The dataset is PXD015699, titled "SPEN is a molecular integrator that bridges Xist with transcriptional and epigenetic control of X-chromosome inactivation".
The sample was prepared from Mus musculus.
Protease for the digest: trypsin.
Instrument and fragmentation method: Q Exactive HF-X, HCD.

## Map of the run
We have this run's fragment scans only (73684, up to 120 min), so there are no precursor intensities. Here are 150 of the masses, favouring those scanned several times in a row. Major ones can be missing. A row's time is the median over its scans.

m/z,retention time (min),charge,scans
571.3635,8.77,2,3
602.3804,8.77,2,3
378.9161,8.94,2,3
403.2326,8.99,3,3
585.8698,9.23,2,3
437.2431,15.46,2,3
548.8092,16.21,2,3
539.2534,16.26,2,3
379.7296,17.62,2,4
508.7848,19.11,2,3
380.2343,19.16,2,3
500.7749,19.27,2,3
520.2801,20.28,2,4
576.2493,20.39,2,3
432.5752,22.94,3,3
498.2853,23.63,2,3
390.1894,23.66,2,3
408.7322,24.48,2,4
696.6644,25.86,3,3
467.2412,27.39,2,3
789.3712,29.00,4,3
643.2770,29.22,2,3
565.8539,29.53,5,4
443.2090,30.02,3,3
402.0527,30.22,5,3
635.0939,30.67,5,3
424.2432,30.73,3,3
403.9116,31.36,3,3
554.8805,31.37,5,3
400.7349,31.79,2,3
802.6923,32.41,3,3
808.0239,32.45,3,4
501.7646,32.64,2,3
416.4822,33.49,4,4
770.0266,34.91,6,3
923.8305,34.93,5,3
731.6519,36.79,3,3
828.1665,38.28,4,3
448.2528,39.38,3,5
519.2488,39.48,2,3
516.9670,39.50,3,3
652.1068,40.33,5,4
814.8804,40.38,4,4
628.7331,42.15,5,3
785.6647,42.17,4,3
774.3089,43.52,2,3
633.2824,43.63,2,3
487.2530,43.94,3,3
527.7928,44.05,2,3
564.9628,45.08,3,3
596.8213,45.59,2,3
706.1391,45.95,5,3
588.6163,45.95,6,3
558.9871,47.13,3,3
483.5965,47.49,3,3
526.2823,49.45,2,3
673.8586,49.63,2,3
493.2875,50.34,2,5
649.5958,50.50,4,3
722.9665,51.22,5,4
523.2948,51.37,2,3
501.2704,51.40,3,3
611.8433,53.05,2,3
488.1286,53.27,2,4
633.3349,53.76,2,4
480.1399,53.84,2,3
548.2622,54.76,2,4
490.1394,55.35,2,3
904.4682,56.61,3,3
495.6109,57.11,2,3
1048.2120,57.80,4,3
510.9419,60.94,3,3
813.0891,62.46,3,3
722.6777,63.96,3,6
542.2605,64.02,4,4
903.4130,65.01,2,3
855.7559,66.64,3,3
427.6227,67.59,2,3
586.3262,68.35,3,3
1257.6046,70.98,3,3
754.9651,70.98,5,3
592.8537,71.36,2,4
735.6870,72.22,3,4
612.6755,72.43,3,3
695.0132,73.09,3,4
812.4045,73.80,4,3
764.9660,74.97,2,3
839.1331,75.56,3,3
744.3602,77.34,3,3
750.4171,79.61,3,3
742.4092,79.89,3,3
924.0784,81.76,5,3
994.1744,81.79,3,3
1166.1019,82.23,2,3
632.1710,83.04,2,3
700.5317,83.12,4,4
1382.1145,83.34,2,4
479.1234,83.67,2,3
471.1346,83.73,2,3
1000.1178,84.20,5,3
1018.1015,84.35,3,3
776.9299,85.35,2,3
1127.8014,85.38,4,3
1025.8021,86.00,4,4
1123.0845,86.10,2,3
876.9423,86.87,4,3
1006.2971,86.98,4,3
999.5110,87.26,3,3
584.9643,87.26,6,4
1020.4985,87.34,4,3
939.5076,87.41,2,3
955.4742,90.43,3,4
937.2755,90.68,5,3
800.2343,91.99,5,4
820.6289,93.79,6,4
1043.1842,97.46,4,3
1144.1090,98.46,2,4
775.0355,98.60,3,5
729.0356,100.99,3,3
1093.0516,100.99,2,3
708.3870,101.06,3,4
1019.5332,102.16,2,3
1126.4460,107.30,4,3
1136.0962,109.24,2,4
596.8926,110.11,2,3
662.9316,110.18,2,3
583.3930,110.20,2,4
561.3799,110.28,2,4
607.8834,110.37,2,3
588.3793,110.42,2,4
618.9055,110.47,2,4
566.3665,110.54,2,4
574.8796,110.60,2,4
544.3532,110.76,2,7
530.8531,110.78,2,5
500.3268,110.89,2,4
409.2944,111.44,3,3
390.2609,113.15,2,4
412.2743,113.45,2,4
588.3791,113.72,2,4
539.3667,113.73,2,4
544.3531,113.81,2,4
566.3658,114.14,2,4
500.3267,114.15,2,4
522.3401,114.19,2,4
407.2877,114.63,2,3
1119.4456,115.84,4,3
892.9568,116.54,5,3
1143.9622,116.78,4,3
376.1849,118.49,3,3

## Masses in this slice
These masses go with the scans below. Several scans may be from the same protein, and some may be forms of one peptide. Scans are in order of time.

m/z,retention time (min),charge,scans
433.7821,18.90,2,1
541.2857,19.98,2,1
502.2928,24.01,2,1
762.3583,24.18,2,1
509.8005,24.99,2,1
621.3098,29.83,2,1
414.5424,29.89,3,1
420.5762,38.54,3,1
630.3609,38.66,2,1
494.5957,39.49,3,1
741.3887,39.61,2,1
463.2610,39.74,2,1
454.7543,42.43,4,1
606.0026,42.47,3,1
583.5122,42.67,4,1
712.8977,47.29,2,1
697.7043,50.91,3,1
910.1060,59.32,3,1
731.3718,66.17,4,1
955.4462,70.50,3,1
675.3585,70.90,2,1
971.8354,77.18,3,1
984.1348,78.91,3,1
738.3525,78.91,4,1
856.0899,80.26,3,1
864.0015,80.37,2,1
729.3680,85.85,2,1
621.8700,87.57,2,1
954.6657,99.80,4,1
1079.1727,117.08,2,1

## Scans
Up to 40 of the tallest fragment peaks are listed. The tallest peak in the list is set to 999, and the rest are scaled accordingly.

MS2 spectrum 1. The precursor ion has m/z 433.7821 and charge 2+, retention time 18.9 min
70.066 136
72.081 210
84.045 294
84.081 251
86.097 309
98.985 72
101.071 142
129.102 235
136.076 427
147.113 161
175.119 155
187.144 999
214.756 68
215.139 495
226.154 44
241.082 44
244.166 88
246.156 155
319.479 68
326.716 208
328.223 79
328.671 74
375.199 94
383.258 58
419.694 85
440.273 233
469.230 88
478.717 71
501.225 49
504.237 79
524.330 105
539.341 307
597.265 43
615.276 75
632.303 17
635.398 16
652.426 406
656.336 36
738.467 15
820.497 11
Ions assigned:
| m/z | ion |
|---|---|
| 147.11 | y1 |
| 440.27 | y3 |
| 539.34 | y4 |
| 652.43 | y5 |
| 326.72 | y5²⁺ |
| 383.26 | y6²⁺ |
| 215.14 | b2 |
| 328.22 | b3 |
| 129.10 | y1-H2O |
| 635.40 | y5-NH3 |
| 187.14 | a2 |
| 72.08 | Imm-V |
| 84.08 | Imm-K-NH3 |
| 86.10 | Imm-L/I |
Hits:
* TLLVHRK, 99%
From: RNA-splicing ligase RtcB homolog (Rtcb, Q99LF4)

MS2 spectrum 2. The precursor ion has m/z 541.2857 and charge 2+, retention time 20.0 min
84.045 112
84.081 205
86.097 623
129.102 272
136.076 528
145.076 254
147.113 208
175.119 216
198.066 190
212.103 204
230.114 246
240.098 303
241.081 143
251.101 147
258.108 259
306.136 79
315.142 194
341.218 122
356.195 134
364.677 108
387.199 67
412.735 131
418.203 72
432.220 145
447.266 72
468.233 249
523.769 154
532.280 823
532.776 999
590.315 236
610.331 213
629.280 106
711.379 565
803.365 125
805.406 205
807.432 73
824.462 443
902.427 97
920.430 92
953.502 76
Ions assigned:
| m/z | ion |
|---|---|
| 147.11 | y1 |
| 447.27 | y4 |
| 610.33 | y5 |
| 711.38 | y6 |
| 356.20 | y6²⁺ |
| 824.46 | y7 |
| 412.74 | y7²⁺ |
| 953.50 | y8 |
| 258.11 | b2 |
| 468.23 | b8²⁺ |
| 129.10 | y1-H2O |
| 807.43 | y7-NH3 |
| 240.10 | b2-H2O |
| 241.08 | b2-NH3 |
| 387.20 | b6-H2O²⁺ |
| 230.11 | a2 |
| 532.28 | precursor-H2O²⁺ |
| 532.78 | precursor-NH3²⁺ |
| 84.05 | Imm-E-H2O |
| 84.08 | Imm-K-NH3 |
| 86.10 | Imm-L/I |
| 136.08 | Imm-Y |
Hits:
* QEITYRGSK, 99%
From: LINE-1 type transposase domain-containing protein 1 (L1td1, Q587J6)

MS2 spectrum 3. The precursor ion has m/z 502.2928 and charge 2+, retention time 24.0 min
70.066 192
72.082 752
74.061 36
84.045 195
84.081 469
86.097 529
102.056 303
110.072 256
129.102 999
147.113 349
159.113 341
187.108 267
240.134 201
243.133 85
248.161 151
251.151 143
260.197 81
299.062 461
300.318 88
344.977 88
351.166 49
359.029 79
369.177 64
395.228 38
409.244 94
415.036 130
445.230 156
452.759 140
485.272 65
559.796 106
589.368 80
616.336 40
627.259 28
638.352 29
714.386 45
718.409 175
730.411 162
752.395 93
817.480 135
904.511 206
Ions assigned:
| m/z | ion |
|---|---|
| 147.11 | y1 |
| 589.37 | y5 |
| 718.41 | y6 |
| 817.48 | y7 |
| 409.24 | y7²⁺ |
| 904.51 | y8 |
| 452.76 | y8²⁺ |
| 187.11 | b2 |
| 129.10 | y1-H2O |
| 159.11 | a2 |
| 72.08 | Imm-V |
| 84.05 | Imm-E-H2O |
| 84.08 | Imm-K-NH3 |
| 86.10 | Imm-L/I |
| 102.06 | Imm-E |
Hits:
* VSVENSLKK, 98%
From: Lysine-rich nucleolar protein 1 (Knop1, Q9Z2Q2)

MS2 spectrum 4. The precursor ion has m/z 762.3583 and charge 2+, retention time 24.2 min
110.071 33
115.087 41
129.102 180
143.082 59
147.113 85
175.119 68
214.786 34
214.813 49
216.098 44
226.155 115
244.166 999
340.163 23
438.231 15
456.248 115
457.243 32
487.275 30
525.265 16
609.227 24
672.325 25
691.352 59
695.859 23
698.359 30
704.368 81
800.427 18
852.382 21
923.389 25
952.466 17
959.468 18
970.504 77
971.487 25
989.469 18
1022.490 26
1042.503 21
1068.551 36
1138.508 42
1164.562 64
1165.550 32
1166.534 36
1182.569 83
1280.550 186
Ions assigned:
| m/z | ion |
|---|---|
| 147.11 | y1 |
| 244.17 | y2 |
| 456.25 | y4 |
| 852.38 | y7 |
| 1022.49 | y9 |
| 1166.53 | y11 |
| 143.08 | b2 |
| 672.33 | b8 |
| 800.43 | b9 |
| 1280.55 | b13 |
| 129.10 | y1-H2O |
| 226.16 | y2-H2O |
| 438.23 | y4-H2O |
| 525.27 | y5-H3PO4 |
| 340.16 | b4-H2O |
| 970.50 | b11-H3PO4 |
| 1182.57 | b13-H3PO4 |
| 115.09 | a2 |
| 216.10 | internal-SQ |
Hits:
* AASQGSGLKTS(+79.97)PDPK, 95%
From: Lysine-rich nucleolar protein 1 (Knop1, Q9Z2Q2)

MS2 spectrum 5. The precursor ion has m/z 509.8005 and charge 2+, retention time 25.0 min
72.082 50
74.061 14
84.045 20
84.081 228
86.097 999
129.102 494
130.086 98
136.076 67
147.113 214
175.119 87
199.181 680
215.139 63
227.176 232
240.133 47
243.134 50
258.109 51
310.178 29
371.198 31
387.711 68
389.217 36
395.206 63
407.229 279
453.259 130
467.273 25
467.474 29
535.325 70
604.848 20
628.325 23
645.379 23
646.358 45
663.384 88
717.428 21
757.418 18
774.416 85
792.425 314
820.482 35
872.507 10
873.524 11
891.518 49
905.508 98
Ions assigned:
| m/z | ion |
|---|---|
| 147.11 | y1 |
| 310.18 | y2 |
| 407.23 | y3 |
| 535.33 | y4 |
| 663.38 | y5 |
| 792.43 | y6 |
| 905.51 | y7 |
| 453.26 | y7²⁺ |
| 227.18 | b2 |
| 129.10 | y1-H2O |
| 130.09 | y1-NH3 |
| 389.22 | y3-H2O |
| 646.36 | y5-NH3 |
| 774.42 | y6-H2O |
| 387.71 | y6-H2O²⁺ |
| 199.18 | a2 |
| 215.14 | internal-LE-CO |
| 243.13 | internal-LE |
| 258.11 | internal-EQ |
| 84.05 | Imm-E-H2O |
| 84.08 | Imm-K-NH3 |
| 86.10 | Imm-L/I |
| 136.08 | Imm-Y |
Hits:
* LLEQKPYK, 99%
From: mRNA-capping enzyme (Rngtt, O55236)

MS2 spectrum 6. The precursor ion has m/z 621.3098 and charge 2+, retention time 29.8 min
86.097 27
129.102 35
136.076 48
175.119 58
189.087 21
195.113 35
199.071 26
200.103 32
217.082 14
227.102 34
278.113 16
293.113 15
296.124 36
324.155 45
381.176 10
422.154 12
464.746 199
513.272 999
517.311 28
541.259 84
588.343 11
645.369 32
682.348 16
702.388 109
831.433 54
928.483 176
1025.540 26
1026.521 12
Ions assigned:
| m/z | ion |
|---|---|
| 175.12 | y1 |
| 517.31 | y5 |
| 588.34 | y6 |
| 645.37 | y7 |
| 702.39 | y8 |
| 831.43 | y9 |
| 928.48 | y10 |
| 464.75 | y10²⁺ |
| 1025.54 | y11 |
| 513.27 | y11²⁺ |
| 217.08 | b2 |
| 199.07 | b2-H2O |
| 296.12 | b3-H2O |
| 189.09 | a2 |
| 195.11 | internal-PP |
| 200.10 | internal-AGA |
| 227.10 | internal-PE |
| 324.16 | internal-PPE |
| 381.18 | internal-PPEG |
| 86.10 | Imm-L/I |
Hits:
* ESPPEGGAGATLR, 99%
From: LINE-1 type transposase domain-containing protein 1 (L1td1, Q587J6)

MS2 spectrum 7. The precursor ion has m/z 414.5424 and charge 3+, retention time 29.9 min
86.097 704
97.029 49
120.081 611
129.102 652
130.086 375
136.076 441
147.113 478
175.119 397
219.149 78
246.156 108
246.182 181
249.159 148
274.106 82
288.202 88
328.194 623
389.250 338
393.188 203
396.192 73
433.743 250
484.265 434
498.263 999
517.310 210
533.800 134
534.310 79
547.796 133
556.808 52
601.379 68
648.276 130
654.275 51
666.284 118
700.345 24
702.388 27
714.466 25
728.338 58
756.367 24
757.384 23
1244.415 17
Same neutral mass as scan 6, in a different charge state and at about the same time. Shared peaks include that scan's y1, y5 and y8.
Ions assigned:
| m/z | ion |
|---|---|
| 175.12 | y1 |
| 288.20 | y2 |
| 389.25 | y3 |
| 517.31 | y5 |
| 702.39 | y8 |
| 654.28 | b7 |
| 86.10 | Imm-L/I |
Hits:
* ESPPEGGAGATLR, 99%
From: LINE-1 type transposase domain-containing protein 1 (L1td1, Q587J6)

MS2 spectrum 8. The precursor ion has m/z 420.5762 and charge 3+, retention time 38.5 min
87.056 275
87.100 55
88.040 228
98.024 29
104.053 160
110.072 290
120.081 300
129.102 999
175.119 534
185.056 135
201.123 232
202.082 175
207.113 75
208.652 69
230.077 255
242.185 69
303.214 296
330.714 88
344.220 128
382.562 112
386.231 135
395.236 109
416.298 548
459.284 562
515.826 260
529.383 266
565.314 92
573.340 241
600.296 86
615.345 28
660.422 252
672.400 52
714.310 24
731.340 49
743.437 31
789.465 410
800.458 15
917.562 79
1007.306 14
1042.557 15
Ions assigned:
| m/z | ion |
|---|---|
| 175.12 | y1 |
| 303.21 | y2 |
| 416.30 | y3 |
| 208.65 | y3²⁺ |
| 529.38 | y4 |
| 660.42 | y5 |
| 330.71 | y5²⁺ |
| 789.47 | y6 |
| 395.24 | y6²⁺ |
| 917.56 | y7 |
| 459.28 | y7²⁺ |
| 515.83 | y8²⁺ |
| 344.22 | y8³⁺ |
| 573.34 | y9²⁺ |
| 382.56 | y9³⁺ |
| 230.08 | b2 |
| 600.30 | b5 |
| 731.34 | b6 |
| 386.23 | y6-H2O²⁺ |
| 714.31 | b6-NH3 |
| 87.06 | a1 |
| 202.08 | a2 |
| 242.19 | internal-IK |
| 88.04 | Imm-D |
| 104.05 | Imm-M |
Hits:
* NDIKEMLLKR, 99%
From: LINE-1 type transposase domain-containing protein 1 (L1td1, Q587J6)

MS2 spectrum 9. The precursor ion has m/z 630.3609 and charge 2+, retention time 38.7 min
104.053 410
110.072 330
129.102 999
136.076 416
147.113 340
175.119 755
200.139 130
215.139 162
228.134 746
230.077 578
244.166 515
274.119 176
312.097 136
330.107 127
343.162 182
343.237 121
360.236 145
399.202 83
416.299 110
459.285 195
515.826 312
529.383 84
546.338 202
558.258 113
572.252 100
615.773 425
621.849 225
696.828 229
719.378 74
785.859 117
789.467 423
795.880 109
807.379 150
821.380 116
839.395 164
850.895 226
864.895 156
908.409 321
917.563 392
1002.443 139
Same neutral mass as scan 8, at another charge and at about the same time. Recurring here: scan 8's b2, y1, y3, y4, y6, y7, y7²⁺ and y8²⁺.
Ions assigned:
| m/z | ion |
|---|---|
| 175.12 | y1 |
| 416.30 | y3 |
| 529.38 | y4 |
| 789.47 | y6 |
| 917.56 | y7 |
| 459.29 | y7²⁺ |
| 515.83 | y8²⁺ |
| 230.08 | b2 |
| 343.16 | b3 |
| 621.85 | precursor-NH3²⁺ |
| 104.05 | Imm-M |
Hits:
* NDIKEMLLKR, 99%
From: LINE-1 type transposase domain-containing protein 1 (L1td1, Q587J6)

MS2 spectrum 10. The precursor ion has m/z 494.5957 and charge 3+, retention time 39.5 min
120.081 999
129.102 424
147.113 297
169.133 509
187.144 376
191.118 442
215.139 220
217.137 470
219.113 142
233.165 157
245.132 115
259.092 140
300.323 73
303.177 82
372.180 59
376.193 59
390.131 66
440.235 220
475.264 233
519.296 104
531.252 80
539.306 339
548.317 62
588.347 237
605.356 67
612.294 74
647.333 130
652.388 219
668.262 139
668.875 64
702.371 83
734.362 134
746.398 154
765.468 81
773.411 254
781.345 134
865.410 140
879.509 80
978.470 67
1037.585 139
Ions assigned:
| m/z | ion |
|---|---|
| 376.19 | y3 |
| 475.26 | y4 |
| 588.35 | y5 |
| 668.26 | b6 |
| 781.35 | b7 |
Hits:
* THQEGDILLVNSR, 90%
From: Lysine-rich nucleolar protein 1 (Knop1, Q9Z2Q2)

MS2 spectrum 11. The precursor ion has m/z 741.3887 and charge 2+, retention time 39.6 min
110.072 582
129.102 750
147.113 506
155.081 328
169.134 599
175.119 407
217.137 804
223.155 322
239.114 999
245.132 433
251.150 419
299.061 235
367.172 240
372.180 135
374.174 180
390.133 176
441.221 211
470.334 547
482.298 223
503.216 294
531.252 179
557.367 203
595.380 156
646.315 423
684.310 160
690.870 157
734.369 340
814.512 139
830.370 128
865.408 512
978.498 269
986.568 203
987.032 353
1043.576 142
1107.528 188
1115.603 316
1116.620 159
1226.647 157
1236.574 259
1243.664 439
Ions assigned:
| m/z | ion |
|---|---|
| 175.12 | y1 |
| 814.51 | y7 |
| 986.57 | y9 |
| 1115.60 | y10 |
| 1243.66 | y11 |
| 690.87 | y12²⁺ |
| 239.11 | b2 |
| 367.17 | b3 |
| 1226.65 | y11-NH3 |
| 110.07 | Imm-H |
Hits:
* THQEGDILLVNSR, 99%
From: Lysine-rich nucleolar protein 1 (Knop1, Q9Z2Q2)
Probable second peptide in the scan: LMEEIMSEKENK, charge 2, m/z 740.86; its peaks: y1 147.11, b2 245.13, b3 374.17, b4 503.22, y6 734.37, y7 865.41, y8 978.50, y10 1236.57

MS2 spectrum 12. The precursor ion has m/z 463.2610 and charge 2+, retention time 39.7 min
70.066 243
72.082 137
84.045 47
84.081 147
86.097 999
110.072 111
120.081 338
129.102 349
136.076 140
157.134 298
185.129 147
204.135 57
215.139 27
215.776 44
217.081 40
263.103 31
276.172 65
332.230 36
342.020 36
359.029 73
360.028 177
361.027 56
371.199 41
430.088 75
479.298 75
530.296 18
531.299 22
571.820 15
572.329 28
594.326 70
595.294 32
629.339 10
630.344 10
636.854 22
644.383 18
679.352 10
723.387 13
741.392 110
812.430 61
Ions assigned:
| m/z | ion |
|---|---|
| 204.14 | y2 |
| 332.23 | y3 |
| 479.30 | y4 |
| 594.33 | y5 |
| 741.39 | y6 |
| 371.20 | y6²⁺ |
| 812.43 | y7 |
| 185.13 | b2 |
| 129.10 | y1-H2O |
| 723.39 | y6-H2O |
| 157.13 | a2 |
| 263.10 | internal-FD |
| 276.17 | internal-FK |
| 84.08 | Imm-K-NH3 |
| 86.10 | Imm-L/I |
| 120.08 | Imm-F |
Hits:
* LAFDFKGK, 99%
From: LINE-1 type transposase domain-containing protein 1 (L1td1, Q587J6)

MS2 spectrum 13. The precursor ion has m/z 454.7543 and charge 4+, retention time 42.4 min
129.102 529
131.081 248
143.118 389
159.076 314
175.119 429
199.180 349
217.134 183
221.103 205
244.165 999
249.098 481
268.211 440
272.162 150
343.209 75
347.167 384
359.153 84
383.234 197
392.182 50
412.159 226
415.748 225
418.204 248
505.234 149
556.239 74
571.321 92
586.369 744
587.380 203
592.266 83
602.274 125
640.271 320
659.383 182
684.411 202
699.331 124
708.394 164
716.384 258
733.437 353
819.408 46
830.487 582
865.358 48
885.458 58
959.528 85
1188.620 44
Ions assigned:
| m/z | ion |
|---|---|
| 244.17 | y2 |
| 586.37 | y5 |
| 733.44 | y6 |
| 830.49 | y7 |
| 415.75 | y7²⁺ |
| 959.53 | y8 |
| 716.38 | y12²⁺ |
| 159.08 | b2 |
| 272.16 | b3 |
| 129.10 | y1-H2O |
| 131.08 | a2 |
| 343.21 | internal-SVR |
Hits:
* TGLIDKTQEPFSVRPK, 99%
From: mRNA-capping enzyme (Rngtt, O55236)

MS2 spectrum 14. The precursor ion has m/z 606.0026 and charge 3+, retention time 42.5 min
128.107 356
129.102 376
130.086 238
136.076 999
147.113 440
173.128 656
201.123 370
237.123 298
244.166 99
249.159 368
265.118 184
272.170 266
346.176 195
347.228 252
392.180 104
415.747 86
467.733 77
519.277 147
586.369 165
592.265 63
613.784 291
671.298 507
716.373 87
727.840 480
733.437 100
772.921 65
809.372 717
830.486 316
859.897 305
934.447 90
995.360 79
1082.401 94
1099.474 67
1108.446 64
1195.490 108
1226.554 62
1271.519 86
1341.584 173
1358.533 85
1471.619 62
The same neutral mass as scan 13, at another charge and at about the same time. The peaks in common include that scan's y2, y5, y6, y7, y7²⁺ and y12²⁺.
Ions assigned:
| m/z | ion |
|---|---|
| 147.11 | y1 |
| 244.17 | y2 |
| 586.37 | y5 |
| 733.44 | y6 |
| 830.49 | y7 |
| 415.75 | y7²⁺ |
| 716.37 | y12²⁺ |
| 772.92 | y13²⁺ |
| 129.10 | y1-H2O |
| 130.09 | y1-NH3 |
Hits:
* TGLIDKTQEPFSVRPK, 90%
From: mRNA-capping enzyme (Rngtt, O55236)

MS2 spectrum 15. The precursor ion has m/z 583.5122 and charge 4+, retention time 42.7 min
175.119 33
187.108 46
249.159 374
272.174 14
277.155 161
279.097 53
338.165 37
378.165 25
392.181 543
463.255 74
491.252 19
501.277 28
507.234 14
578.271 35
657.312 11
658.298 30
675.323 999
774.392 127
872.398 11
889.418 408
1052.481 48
Ions assigned: nothing assigned
Hits: no confident match
Several fragments fit a peptide of similar m/z: LYDVPANSMR, charge 2, m/z 583.29; its peaks: y1 175.12, b2 277.16, b3 392.18, b4 491.25, y4 507.23, y5 578.27, y6 675.32, y7 774.39, y8 889.42, y9 1052.48

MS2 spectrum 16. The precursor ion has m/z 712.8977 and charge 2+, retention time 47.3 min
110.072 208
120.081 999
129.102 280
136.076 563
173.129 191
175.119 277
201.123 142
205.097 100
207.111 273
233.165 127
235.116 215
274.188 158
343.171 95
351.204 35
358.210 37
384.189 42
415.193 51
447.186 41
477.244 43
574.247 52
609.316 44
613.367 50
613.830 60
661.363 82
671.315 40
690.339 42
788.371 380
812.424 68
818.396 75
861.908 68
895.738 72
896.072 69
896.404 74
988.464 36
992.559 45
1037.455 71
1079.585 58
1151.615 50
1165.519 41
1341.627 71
Ions assigned:
| m/z | ion |
|---|---|
| 175.12 | y1 |
| 274.19 | y2 |
| 613.37 | y5 |
| 343.17 | b3 |
| 812.42 | b8 |
| 1151.62 | b11 |
Hits:
* RADVGLAEPLEVR, 90%
From: Fanconi-associated nuclease 1 (Fan1, Q69ZT1)

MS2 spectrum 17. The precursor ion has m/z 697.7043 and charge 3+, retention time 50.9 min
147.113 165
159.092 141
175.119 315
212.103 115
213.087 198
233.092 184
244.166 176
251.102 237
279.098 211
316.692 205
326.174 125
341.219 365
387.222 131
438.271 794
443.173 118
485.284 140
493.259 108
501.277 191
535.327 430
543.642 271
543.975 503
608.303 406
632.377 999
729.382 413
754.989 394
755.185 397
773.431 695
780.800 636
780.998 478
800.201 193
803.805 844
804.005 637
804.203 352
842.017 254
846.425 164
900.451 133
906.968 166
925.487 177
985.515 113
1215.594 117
Ions assigned:
| m/z | ion |
|---|---|
| 147.11 | y1 |
| 244.17 | y2 |
| 341.22 | y3 |
| 438.27 | y4 |
| 535.33 | y5 |
| 632.38 | y6 |
| 316.69 | y6²⁺ |
| 773.43 | b6 |
| 387.22 | b6²⁺ |
| 985.52 | b8 |
| 493.26 | b8²⁺ |
| 1215.59 | b10 |
| 608.30 | b10²⁺ |
| 326.17 | internal-PLD |
Hits:
* RKYPLDPDTELMPPPPPK, 99%
From: mRNA-capping enzyme (Rngtt, O55236)

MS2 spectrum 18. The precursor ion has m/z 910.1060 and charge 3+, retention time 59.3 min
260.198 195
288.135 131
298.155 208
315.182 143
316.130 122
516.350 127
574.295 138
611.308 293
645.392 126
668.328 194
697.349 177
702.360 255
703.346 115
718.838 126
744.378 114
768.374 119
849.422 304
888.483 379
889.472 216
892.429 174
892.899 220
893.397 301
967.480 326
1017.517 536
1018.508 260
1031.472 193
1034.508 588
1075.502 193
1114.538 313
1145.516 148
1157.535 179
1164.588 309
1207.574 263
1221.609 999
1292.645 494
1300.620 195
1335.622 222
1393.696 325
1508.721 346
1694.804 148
Ions assigned:
| m/z | ion |
|---|---|
| 260.20 | y2 |
| 516.35 | y4 |
| 645.39 | y5 |
| 888.48 | y7 |
| 1017.52 | y8 |
| 1164.59 | y9 |
| 1221.61 | y10 |
| 611.31 | y10²⁺ |
| 1292.65 | y11 |
| 1393.70 | y12 |
| 697.35 | y12²⁺ |
| 1508.72 | y13 |
| 1694.80 | y14 |
| 1207.57 | y21²⁺ |
| 1300.62 | y22²⁺ |
| 315.18 | b2 |
| 574.30 | b5 |
| 702.36 | b6 |
| 849.42 | b7 |
| 1034.51 | b9 |
| 1335.62 | b11 |
| 718.84 | b12²⁺ |
| 298.16 | b2-NH3 |
| 288.14 | internal-WT |
Hits:
* KWTGTQFGQWDTAGFENEEQKLK, 99%
From: Lysine-rich nucleolar protein 1 (Knop1, Q9Z2Q2)

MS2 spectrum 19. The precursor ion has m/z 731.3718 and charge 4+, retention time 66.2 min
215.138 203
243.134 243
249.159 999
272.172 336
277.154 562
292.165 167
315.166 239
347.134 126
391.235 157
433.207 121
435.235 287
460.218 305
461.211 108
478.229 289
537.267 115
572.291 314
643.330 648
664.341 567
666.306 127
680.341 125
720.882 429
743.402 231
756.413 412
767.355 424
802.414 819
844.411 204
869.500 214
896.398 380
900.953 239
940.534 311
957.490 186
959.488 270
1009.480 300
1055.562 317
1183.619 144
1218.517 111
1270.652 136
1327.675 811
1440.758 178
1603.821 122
Ions assigned:
| m/z | ion |
|---|---|
| 537.27 | y4 |
| 666.31 | y5 |
| 767.36 | y6 |
| 896.40 | y7 |
| 1009.48 | y8 |
| 292.17 | b2 |
| 391.24 | b3 |
| 844.41 | b15²⁺ |
| 900.95 | b16²⁺ |
| 957.49 | b17²⁺ |
| 277.15 | y2-NH3 |
Hits:
* YKVPQTEEPTAKEADLILETEENFK, 90%
From: LINE-1 type transposase domain-containing protein 1 (L1td1, Q587J6)
Probable second peptide in the scan: IYNSIYIGSQDALIAHYPR, charge 3, m/z 732.05; its peaks: y2 272.17, y3 435.24, b4 478.23, y4 572.29, y5 643.33, y6 756.41, y7 869.50, y8 940.53, y9 1055.56, y10 1183.62, y11 1270.65, y12 1327.68, y13 1440.76, y14 1603.82

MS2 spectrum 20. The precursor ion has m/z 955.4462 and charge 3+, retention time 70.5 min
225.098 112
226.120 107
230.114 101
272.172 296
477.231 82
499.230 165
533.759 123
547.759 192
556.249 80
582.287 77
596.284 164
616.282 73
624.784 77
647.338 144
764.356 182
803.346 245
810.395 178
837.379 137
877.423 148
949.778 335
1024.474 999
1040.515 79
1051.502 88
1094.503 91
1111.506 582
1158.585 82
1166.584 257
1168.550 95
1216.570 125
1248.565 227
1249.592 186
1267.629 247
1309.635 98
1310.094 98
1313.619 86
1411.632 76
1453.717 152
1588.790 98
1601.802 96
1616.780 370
Ions assigned:
| m/z | ion |
|---|---|
| 764.36 | y6 |
| 1024.47 | y8 |
| 1111.51 | y9 |
| 556.25 | y9²⁺ |
| 1248.57 | y10 |
| 624.78 | y10²⁺ |
| 1411.63 | y11 |
| 1166.58 | b10 |
| 1267.63 | b11 |
| 1453.72 | b12 |
| 1616.78 | b13 |
| 877.42 | b14²⁺ |
| 1310.09 | b21²⁺ |
| 616.28 | y10-NH3²⁺ |
| 1588.79 | a13 |
| 949.78 | precursor-NH3³⁺ |
| 225.10 | internal-HS |
Hits:
* TIAFGRYELDTWYHSPYPEEYAR, 90%
From: Histone acetyltransferase KAT7 (Kat7, Q5SVQ0)

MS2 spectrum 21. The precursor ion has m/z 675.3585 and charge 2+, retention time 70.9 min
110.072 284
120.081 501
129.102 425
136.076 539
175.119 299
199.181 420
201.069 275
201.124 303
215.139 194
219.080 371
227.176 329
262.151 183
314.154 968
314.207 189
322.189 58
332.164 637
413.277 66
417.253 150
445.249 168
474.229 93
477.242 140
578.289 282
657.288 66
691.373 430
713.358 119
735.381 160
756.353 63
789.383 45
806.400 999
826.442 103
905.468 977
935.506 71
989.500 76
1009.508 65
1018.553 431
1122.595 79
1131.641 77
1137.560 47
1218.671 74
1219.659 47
Ions assigned:
| m/z | ion |
|---|---|
| 175.12 | y1 |
| 262.15 | y2 |
| 477.24 | y4 |
| 578.29 | y5 |
| 691.37 | y6 |
| 806.40 | y7 |
| 905.47 | y8 |
| 1018.55 | y9 |
| 1131.64 | y10 |
| 1218.67 | y11 |
| 219.08 | b2 |
| 332.16 | b3 |
| 445.25 | b4 |
| 201.07 | b2-H2O |
| 314.15 | b3-H2O |
| 417.25 | a4 |
| 199.18 | internal-LL-CO |
| 201.12 | internal-SL |
| 215.14 | internal-LT |
| 227.18 | internal-LL |
| 314.21 | internal-SLL |
| 413.28 | internal-SLLV |
Hits:
* MSLLVDLTNTSR, 99%
From: mRNA-capping enzyme (Rngtt, O55236)

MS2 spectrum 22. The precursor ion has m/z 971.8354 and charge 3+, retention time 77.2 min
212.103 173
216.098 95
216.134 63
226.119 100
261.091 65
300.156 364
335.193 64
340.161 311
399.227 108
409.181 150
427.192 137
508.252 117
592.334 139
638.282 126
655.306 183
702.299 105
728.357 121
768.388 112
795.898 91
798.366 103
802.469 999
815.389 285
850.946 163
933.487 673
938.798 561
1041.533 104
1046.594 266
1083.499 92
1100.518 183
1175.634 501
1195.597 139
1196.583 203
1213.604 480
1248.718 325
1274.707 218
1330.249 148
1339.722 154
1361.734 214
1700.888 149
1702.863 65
Ions assigned:
| m/z | ion |
|---|---|
| 335.19 | y3 |
| 592.33 | y6 |
| 802.47 | y8 |
| 1046.59 | y10 |
| 1175.63 | y11 |
| 1274.71 | y12 |
| 1361.73 | y13 |
| 1700.89 | y16 |
| 850.95 | y16²⁺ |
| 933.49 | y26³⁺ |
| 300.16 | b3 |
| 399.23 | b4 |
| 1100.52 | b10 |
| 1213.60 | b11 |
| 216.13 | y2-H2O |
| 1083.50 | b10-NH3 |
| 1195.60 | b11-H2O |
| 1196.58 | b11-NH3 |
| 212.10 | internal-PN |
| 216.10 | internal-QS |
| 340.16 | internal-PNQ |
| 427.19 | internal-PNQS |
| 655.31 | internal-PNQSVE |
Hits:
* DALVSKDQNELPNQSVEIMPLGSLTSK, 90%
From: Fanconi-associated nuclease 1 (Fan1, Q69ZT1)

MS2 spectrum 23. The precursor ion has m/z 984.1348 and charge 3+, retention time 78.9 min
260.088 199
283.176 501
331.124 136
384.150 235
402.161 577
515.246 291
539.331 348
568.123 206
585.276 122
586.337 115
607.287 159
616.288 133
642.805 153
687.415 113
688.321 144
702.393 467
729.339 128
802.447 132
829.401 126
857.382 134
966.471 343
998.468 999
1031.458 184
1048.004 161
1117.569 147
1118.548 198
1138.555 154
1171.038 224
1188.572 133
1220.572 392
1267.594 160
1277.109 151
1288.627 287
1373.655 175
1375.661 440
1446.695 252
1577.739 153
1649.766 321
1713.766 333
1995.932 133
Ions assigned:
| m/z | ion |
|---|---|
| 687.42 | y6 |
| 802.45 | y7 |
| 1117.57 | y9 |
| 1288.63 | y11 |
| 1375.66 | y12 |
| 1446.70 | y13 |
| 1577.74 | y14 |
| 585.28 | b6 |
| 829.40 | b8 |
| 1031.46 | b10 |
| 616.29 | b12²⁺ |
| 1373.66 | b14 |
| 607.29 | b12-H2O²⁺ |
| 642.81 | b13-H2O²⁺ |
Hits:
* YAAAAHMLSDISAAMASGNWEDAKELAR, 90%
From: Fanconi-associated nuclease 1 (Fan1, Q69ZT1)

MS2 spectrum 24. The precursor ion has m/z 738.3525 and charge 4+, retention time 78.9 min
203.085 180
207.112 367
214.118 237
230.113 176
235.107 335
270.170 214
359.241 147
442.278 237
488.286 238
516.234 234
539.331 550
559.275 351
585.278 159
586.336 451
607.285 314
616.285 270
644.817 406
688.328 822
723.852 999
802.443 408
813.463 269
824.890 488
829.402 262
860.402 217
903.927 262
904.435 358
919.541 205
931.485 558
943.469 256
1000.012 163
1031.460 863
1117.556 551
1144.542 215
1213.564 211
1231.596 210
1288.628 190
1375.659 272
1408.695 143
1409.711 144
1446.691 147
The same neutral mass as scan 23, at another charge and at about the same time. Recurring here: scan 23's b8, b10, b12²⁺, y7, y9, y11, y12 and y13.
Ions assigned:
| m/z | ion |
|---|---|
| 359.24 | y3 |
| 488.29 | y4 |
| 802.44 | y7 |
| 931.49 | y8 |
| 1117.56 | y9 |
| 1288.63 | y11 |
| 644.82 | y11²⁺ |
| 1375.66 | y12 |
| 688.33 | y12²⁺ |
| 1446.69 | y13 |
| 723.85 | y13²⁺ |
| 824.89 | y15²⁺ |
| 903.93 | y17²⁺ |
| 235.11 | b2 |
| 585.28 | b6 |
| 829.40 | b8 |
| 1031.46 | b10 |
| 516.23 | b10²⁺ |
| 1144.54 | b11 |
| 616.29 | b12²⁺ |
| 860.40 | b18²⁺ |
| 1213.56 | b12-H2O |
| 607.29 | b12-H2O²⁺ |
| 207.11 | a2 |
| 203.09 | internal-AM |
| 214.12 | internal-AAA |
| 230.11 | internal-SAA |
| 904.44 | y17²⁺ iso1 |
Hits:
* YAAAAHMLSDISAAMASGNWEDAKELAR, 99%
From: Fanconi-associated nuclease 1 (Fan1, Q69ZT1)

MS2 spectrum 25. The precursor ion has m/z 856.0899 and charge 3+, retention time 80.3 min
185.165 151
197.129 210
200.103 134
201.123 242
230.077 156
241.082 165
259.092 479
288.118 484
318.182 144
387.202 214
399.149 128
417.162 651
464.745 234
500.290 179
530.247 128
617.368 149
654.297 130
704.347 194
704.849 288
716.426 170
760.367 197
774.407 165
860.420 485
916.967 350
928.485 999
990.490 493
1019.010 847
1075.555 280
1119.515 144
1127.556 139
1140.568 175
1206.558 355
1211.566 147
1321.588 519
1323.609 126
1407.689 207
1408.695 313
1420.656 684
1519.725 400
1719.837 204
Ions assigned:
| m/z | ion |
|---|---|
| 774.41 | y6 |
| 990.49 | y8 |
| 1119.52 | y9 |
| 1206.56 | y10 |
| 1321.59 | y11 |
| 1420.66 | y12 |
| 1519.73 | y13 |
| 760.37 | y13²⁺ |
| 1719.84 | y15 |
| 860.42 | y15²⁺ |
| 916.97 | y16²⁺ |
| 1019.01 | y18²⁺ |
| 1075.56 | y19²⁺ |
| 288.12 | b3 |
| 417.16 | b4 |
| 530.25 | b5 |
| 399.15 | b4-H2O |
| 201.12 | internal-IS |
| 241.08 | internal-EE-H2O |
| 259.09 | internal-EE |
| 318.18 | internal-IGF |
Hits:
* SAEEIGFISLVVDSESEEEVNRK, 99%
From: LINE-1 type transposase domain-containing protein 1 (L1td1, Q587J6)

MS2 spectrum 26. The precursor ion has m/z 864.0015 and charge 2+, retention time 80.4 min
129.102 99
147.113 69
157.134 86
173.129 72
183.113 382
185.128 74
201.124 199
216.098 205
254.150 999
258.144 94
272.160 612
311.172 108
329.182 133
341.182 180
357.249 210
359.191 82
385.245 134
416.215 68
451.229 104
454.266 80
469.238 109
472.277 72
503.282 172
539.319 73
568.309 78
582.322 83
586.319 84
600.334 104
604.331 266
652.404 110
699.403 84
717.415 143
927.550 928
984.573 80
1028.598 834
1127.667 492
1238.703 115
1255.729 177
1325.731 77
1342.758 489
Ions assigned:
| m/z | ion |
|---|---|
| 147.11 | y1 |
| 503.28 | y4 |
| 604.33 | y5 |
| 717.42 | y6 |
| 927.55 | y8 |
| 1028.60 | y9 |
| 1127.67 | y10 |
| 1255.73 | y11 |
| 1342.76 | y12 |
| 201.12 | b2 |
| 272.16 | b3 |
| 385.25 | b4 |
| 472.28 | b5 |
| 600.33 | b6 |
| 699.40 | b7 |
| 129.10 | y1-H2O |
| 258.14 | y2-H2O |
| 586.32 | y5-H2O |
| 1238.70 | y11-NH3 |
| 1325.73 | y12-NH3 |
| 183.11 | b2-H2O |
| 254.15 | b3-H2O |
| 454.27 | b5-H2O |
| 582.32 | b6-H2O |
| 173.13 | a2 |
| 357.25 | a4 |
| 157.13 | internal-AL-CO |
| 185.13 | internal-AL |
| 216.10 | internal-SQ |
| 311.17 | internal-LSQ-H2O |
| 329.18 | internal-LSQ |
| 359.19 | internal-SALS |
| 416.22 | internal-SQVT |
| 539.32 | internal-PLLTN |
| 652.40 | internal-PLLTNI |
Hits:
* LSALSQVTPLLTNIEK, 99%
From: LINE-1 type transposase domain-containing protein 1 (L1td1, Q587J6)

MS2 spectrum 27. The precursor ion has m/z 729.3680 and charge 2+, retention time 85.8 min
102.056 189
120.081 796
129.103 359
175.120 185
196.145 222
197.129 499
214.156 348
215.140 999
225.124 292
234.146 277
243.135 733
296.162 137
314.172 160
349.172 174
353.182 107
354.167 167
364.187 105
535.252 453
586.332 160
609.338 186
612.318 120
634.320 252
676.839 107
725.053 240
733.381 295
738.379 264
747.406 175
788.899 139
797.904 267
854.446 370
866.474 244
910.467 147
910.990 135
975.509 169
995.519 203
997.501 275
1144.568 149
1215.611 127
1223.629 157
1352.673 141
Ions assigned:
| m/z | ion |
|---|---|
| 234.15 | y2 |
| 349.17 | y3 |
| 535.25 | y4 |
| 634.32 | y5 |
| 747.41 | y6 |
| 910.47 | y7 |
| 997.50 | y8 |
| 1144.57 | y9 |
| 1215.61 | y10 |
| 243.14 | b2 |
| 314.17 | b3 |
| 129.10 | y1-H2O |
| 225.12 | b2-H2O |
| 296.16 | b3-H2O |
| 102.06 | a1 |
| 215.14 | a2 |
| 364.19 | internal-SYL |
| 120.08 | Imm-F |
Hits:
* ELAFSYLVWDSK, 99%
From: LINE-1 type transposase domain-containing protein 1 (L1td1, Q587J6)

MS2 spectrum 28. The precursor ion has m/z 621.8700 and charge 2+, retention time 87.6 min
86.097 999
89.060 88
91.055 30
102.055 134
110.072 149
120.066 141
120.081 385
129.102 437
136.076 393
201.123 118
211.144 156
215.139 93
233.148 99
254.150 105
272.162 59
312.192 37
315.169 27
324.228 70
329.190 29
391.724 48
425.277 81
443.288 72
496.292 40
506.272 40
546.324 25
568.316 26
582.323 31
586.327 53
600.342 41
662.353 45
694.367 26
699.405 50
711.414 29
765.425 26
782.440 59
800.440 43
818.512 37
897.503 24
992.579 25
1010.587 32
Compared with scan 26, the neutral mass is about 484.26 Da lighter. The peaks in common include that scan's b2, b3, b6 and b7. Shifted by that mass: scan 26's y5 to 120.07 (y1 here), y6 to 233.15 (y2 here), y8 to 443.29 (y4 here).
Ions assigned:
| m/z | ion |
|---|---|
| 120.07 | y1 |
| 233.15 | y2 |
| 443.29 | y4 |
| 201.12 | b2 |
| 272.16 | b3 |
| 600.34 | b6 |
| 699.41 | b7 |
| 800.44 | b8 |
| 897.50 | b9 |
| 1010.59 | b10 |
| 102.06 | y1-H2O |
| 215.14 | y2-H2O |
| 425.28 | y4-H2O |
| 254.15 | b3-H2O |
| 582.32 | b6-H2O |
| 782.44 | b8-H2O |
| 992.58 | b10-H2O |
| 211.14 | internal-PL |
| 312.19 | internal-TPL |
| 315.17 | internal-SQV |
| 324.23 | internal-PLL |
| 86.10 | Imm-L/I |
Hits:
* LSALSQVTPLLT, 99%
From: LINE-1 type transposase domain-containing protein 1 (L1td1, Q587J6)

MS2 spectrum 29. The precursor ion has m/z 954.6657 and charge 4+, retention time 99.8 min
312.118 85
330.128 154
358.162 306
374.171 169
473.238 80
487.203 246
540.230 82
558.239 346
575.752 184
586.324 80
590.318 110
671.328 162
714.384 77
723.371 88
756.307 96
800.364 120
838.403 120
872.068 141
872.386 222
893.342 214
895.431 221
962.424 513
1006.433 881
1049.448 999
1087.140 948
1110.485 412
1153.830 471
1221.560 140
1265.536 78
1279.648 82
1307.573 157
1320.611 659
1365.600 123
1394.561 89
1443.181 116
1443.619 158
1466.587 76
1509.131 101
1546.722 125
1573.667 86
Ions assigned:
| m/z | ion |
|---|---|
| 756.31 | y6 |
| 893.34 | y7 |
| 575.75 | y9²⁺ |
| 1265.54 | y10 |
| 1394.56 | y11 |
| 1307.57 | y21²⁺ |
| 872.07 | y21³⁺ |
| 962.42 | y24³⁺ |
| 1110.49 | y28³⁺ |
| 358.16 | b3 |
| 487.20 | b4 |
| 558.24 | b5 |
| 671.33 | b6 |
| 800.36 | b7 |
| 540.23 | b5-H2O |
| 1573.67 | b27-NH3²⁺ |
| 312.12 | internal-EEA-H2O |
| 330.13 | internal-EEA |
| 374.17 | internal-LEM |
Hits:
* DLEEALEMGVDWSLREGYAWAEDKEHCEEYGR, 90%
From: RNA-splicing ligase RtcB homolog (Rtcb, Q99LF4)

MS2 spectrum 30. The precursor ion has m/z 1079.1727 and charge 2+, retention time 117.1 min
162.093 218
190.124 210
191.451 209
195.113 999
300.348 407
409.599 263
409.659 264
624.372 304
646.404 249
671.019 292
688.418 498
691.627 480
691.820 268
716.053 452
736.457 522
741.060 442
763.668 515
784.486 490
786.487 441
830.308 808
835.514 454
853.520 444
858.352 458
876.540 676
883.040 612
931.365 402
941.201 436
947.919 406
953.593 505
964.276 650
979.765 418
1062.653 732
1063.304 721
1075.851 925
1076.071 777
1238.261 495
Ions assigned: nothing assigned
Hits: not identified

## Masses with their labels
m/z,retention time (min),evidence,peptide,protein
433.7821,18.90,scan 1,TLLVHRK,Rtcb
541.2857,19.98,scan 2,QEITYRGSK,L1td1
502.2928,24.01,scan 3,VSVENSLKK,Knop1
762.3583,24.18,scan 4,AASQGSGLKTS(+79.97)PDPK,Knop1
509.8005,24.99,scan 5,LLEQKPYK,Rngtt
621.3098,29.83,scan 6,ESPPEGGAGATLR,L1td1
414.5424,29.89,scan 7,ESPPEGGAGATLR,L1td1
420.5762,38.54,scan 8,NDIKEMLLKR,L1td1
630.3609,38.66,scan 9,NDIKEMLLKR,L1td1
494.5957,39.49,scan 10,THQEGDILLVNSR,Knop1
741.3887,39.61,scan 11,THQEGDILLVNSR,Knop1
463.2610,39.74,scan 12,LAFDFKGK,L1td1
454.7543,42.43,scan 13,TGLIDKTQEPFSVRPK,Rngtt
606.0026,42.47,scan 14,TGLIDKTQEPFSVRPK,Rngtt
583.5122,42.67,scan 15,unassigned,-
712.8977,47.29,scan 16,RADVGLAEPLEVR,Fan1
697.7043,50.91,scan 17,RKYPLDPDTELMPPPPPK,Rngtt
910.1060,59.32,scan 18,KWTGTQFGQWDTAGFENEEQKLK,Knop1
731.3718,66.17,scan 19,YKVPQTEEPTAKEADLILETEENFK,L1td1
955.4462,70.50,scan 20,TIAFGRYELDTWYHSPYPEEYAR,Kat7
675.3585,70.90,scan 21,MSLLVDLTNTSR,Rngtt
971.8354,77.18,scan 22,DALVSKDQNELPNQSVEIMPLGSLTSK,Fan1
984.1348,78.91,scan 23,YAAAAHMLSDISAAMASGNWEDAKELAR,Fan1
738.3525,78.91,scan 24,YAAAAHMLSDISAAMASGNWEDAKELAR,Fan1
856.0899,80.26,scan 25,SAEEIGFISLVVDSESEEEVNRK,L1td1
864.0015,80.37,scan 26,LSALSQVTPLLTNIEK,L1td1
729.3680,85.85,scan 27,ELAFSYLVWDSK,L1td1
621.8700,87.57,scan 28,LSALSQVTPLLT,L1td1
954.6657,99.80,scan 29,DLEEALEMGVDWSLREGYAWAEDKEHCEEYGR,Rtcb
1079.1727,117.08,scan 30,unassigned,-

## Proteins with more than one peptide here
- Scans 1 and 29: 2 peptides of RNA-splicing ligase RtcB homolog (Rtcb, Q99LF4). These scans cover residues 167-198 and 369-375 of its 505 residues.
- Scans 2, 6, 7, 8, 9, 12, 19, 25, 26, 27 and 28: 9 peptides of LINE-1 type transposase domain-containing protein 1 (L1td1, Q587J6). These scans cover residues 66-75, 192-204, 394-416, 432-443, 494-509, 512-536, 699-707 and 747-754 of its 782 residues.
- Scans 3, 4, 10, 11 and 18: 4 peptides of Lysine-rich nucleolar protein 1 (Knop1, Q9Z2Q2). These scans cover residues 132-146, 222-243 and 373-395 of its 478 residues.
- Scans 5, 13, 14, 17 and 21: 4 peptides of mRNA-capping enzyme (Rngtt, O55236). These scans cover residues 61-72, 283-290, 398-413 and 574-591 of its 597 residues.
- Scans 16, 22, 23 and 24: 3 peptides of Fanconi-associated nuclease 1 (Fan1, Q69ZT1). These scans cover residues 133-159, 289-301 and 608-635 of its 1020 residues.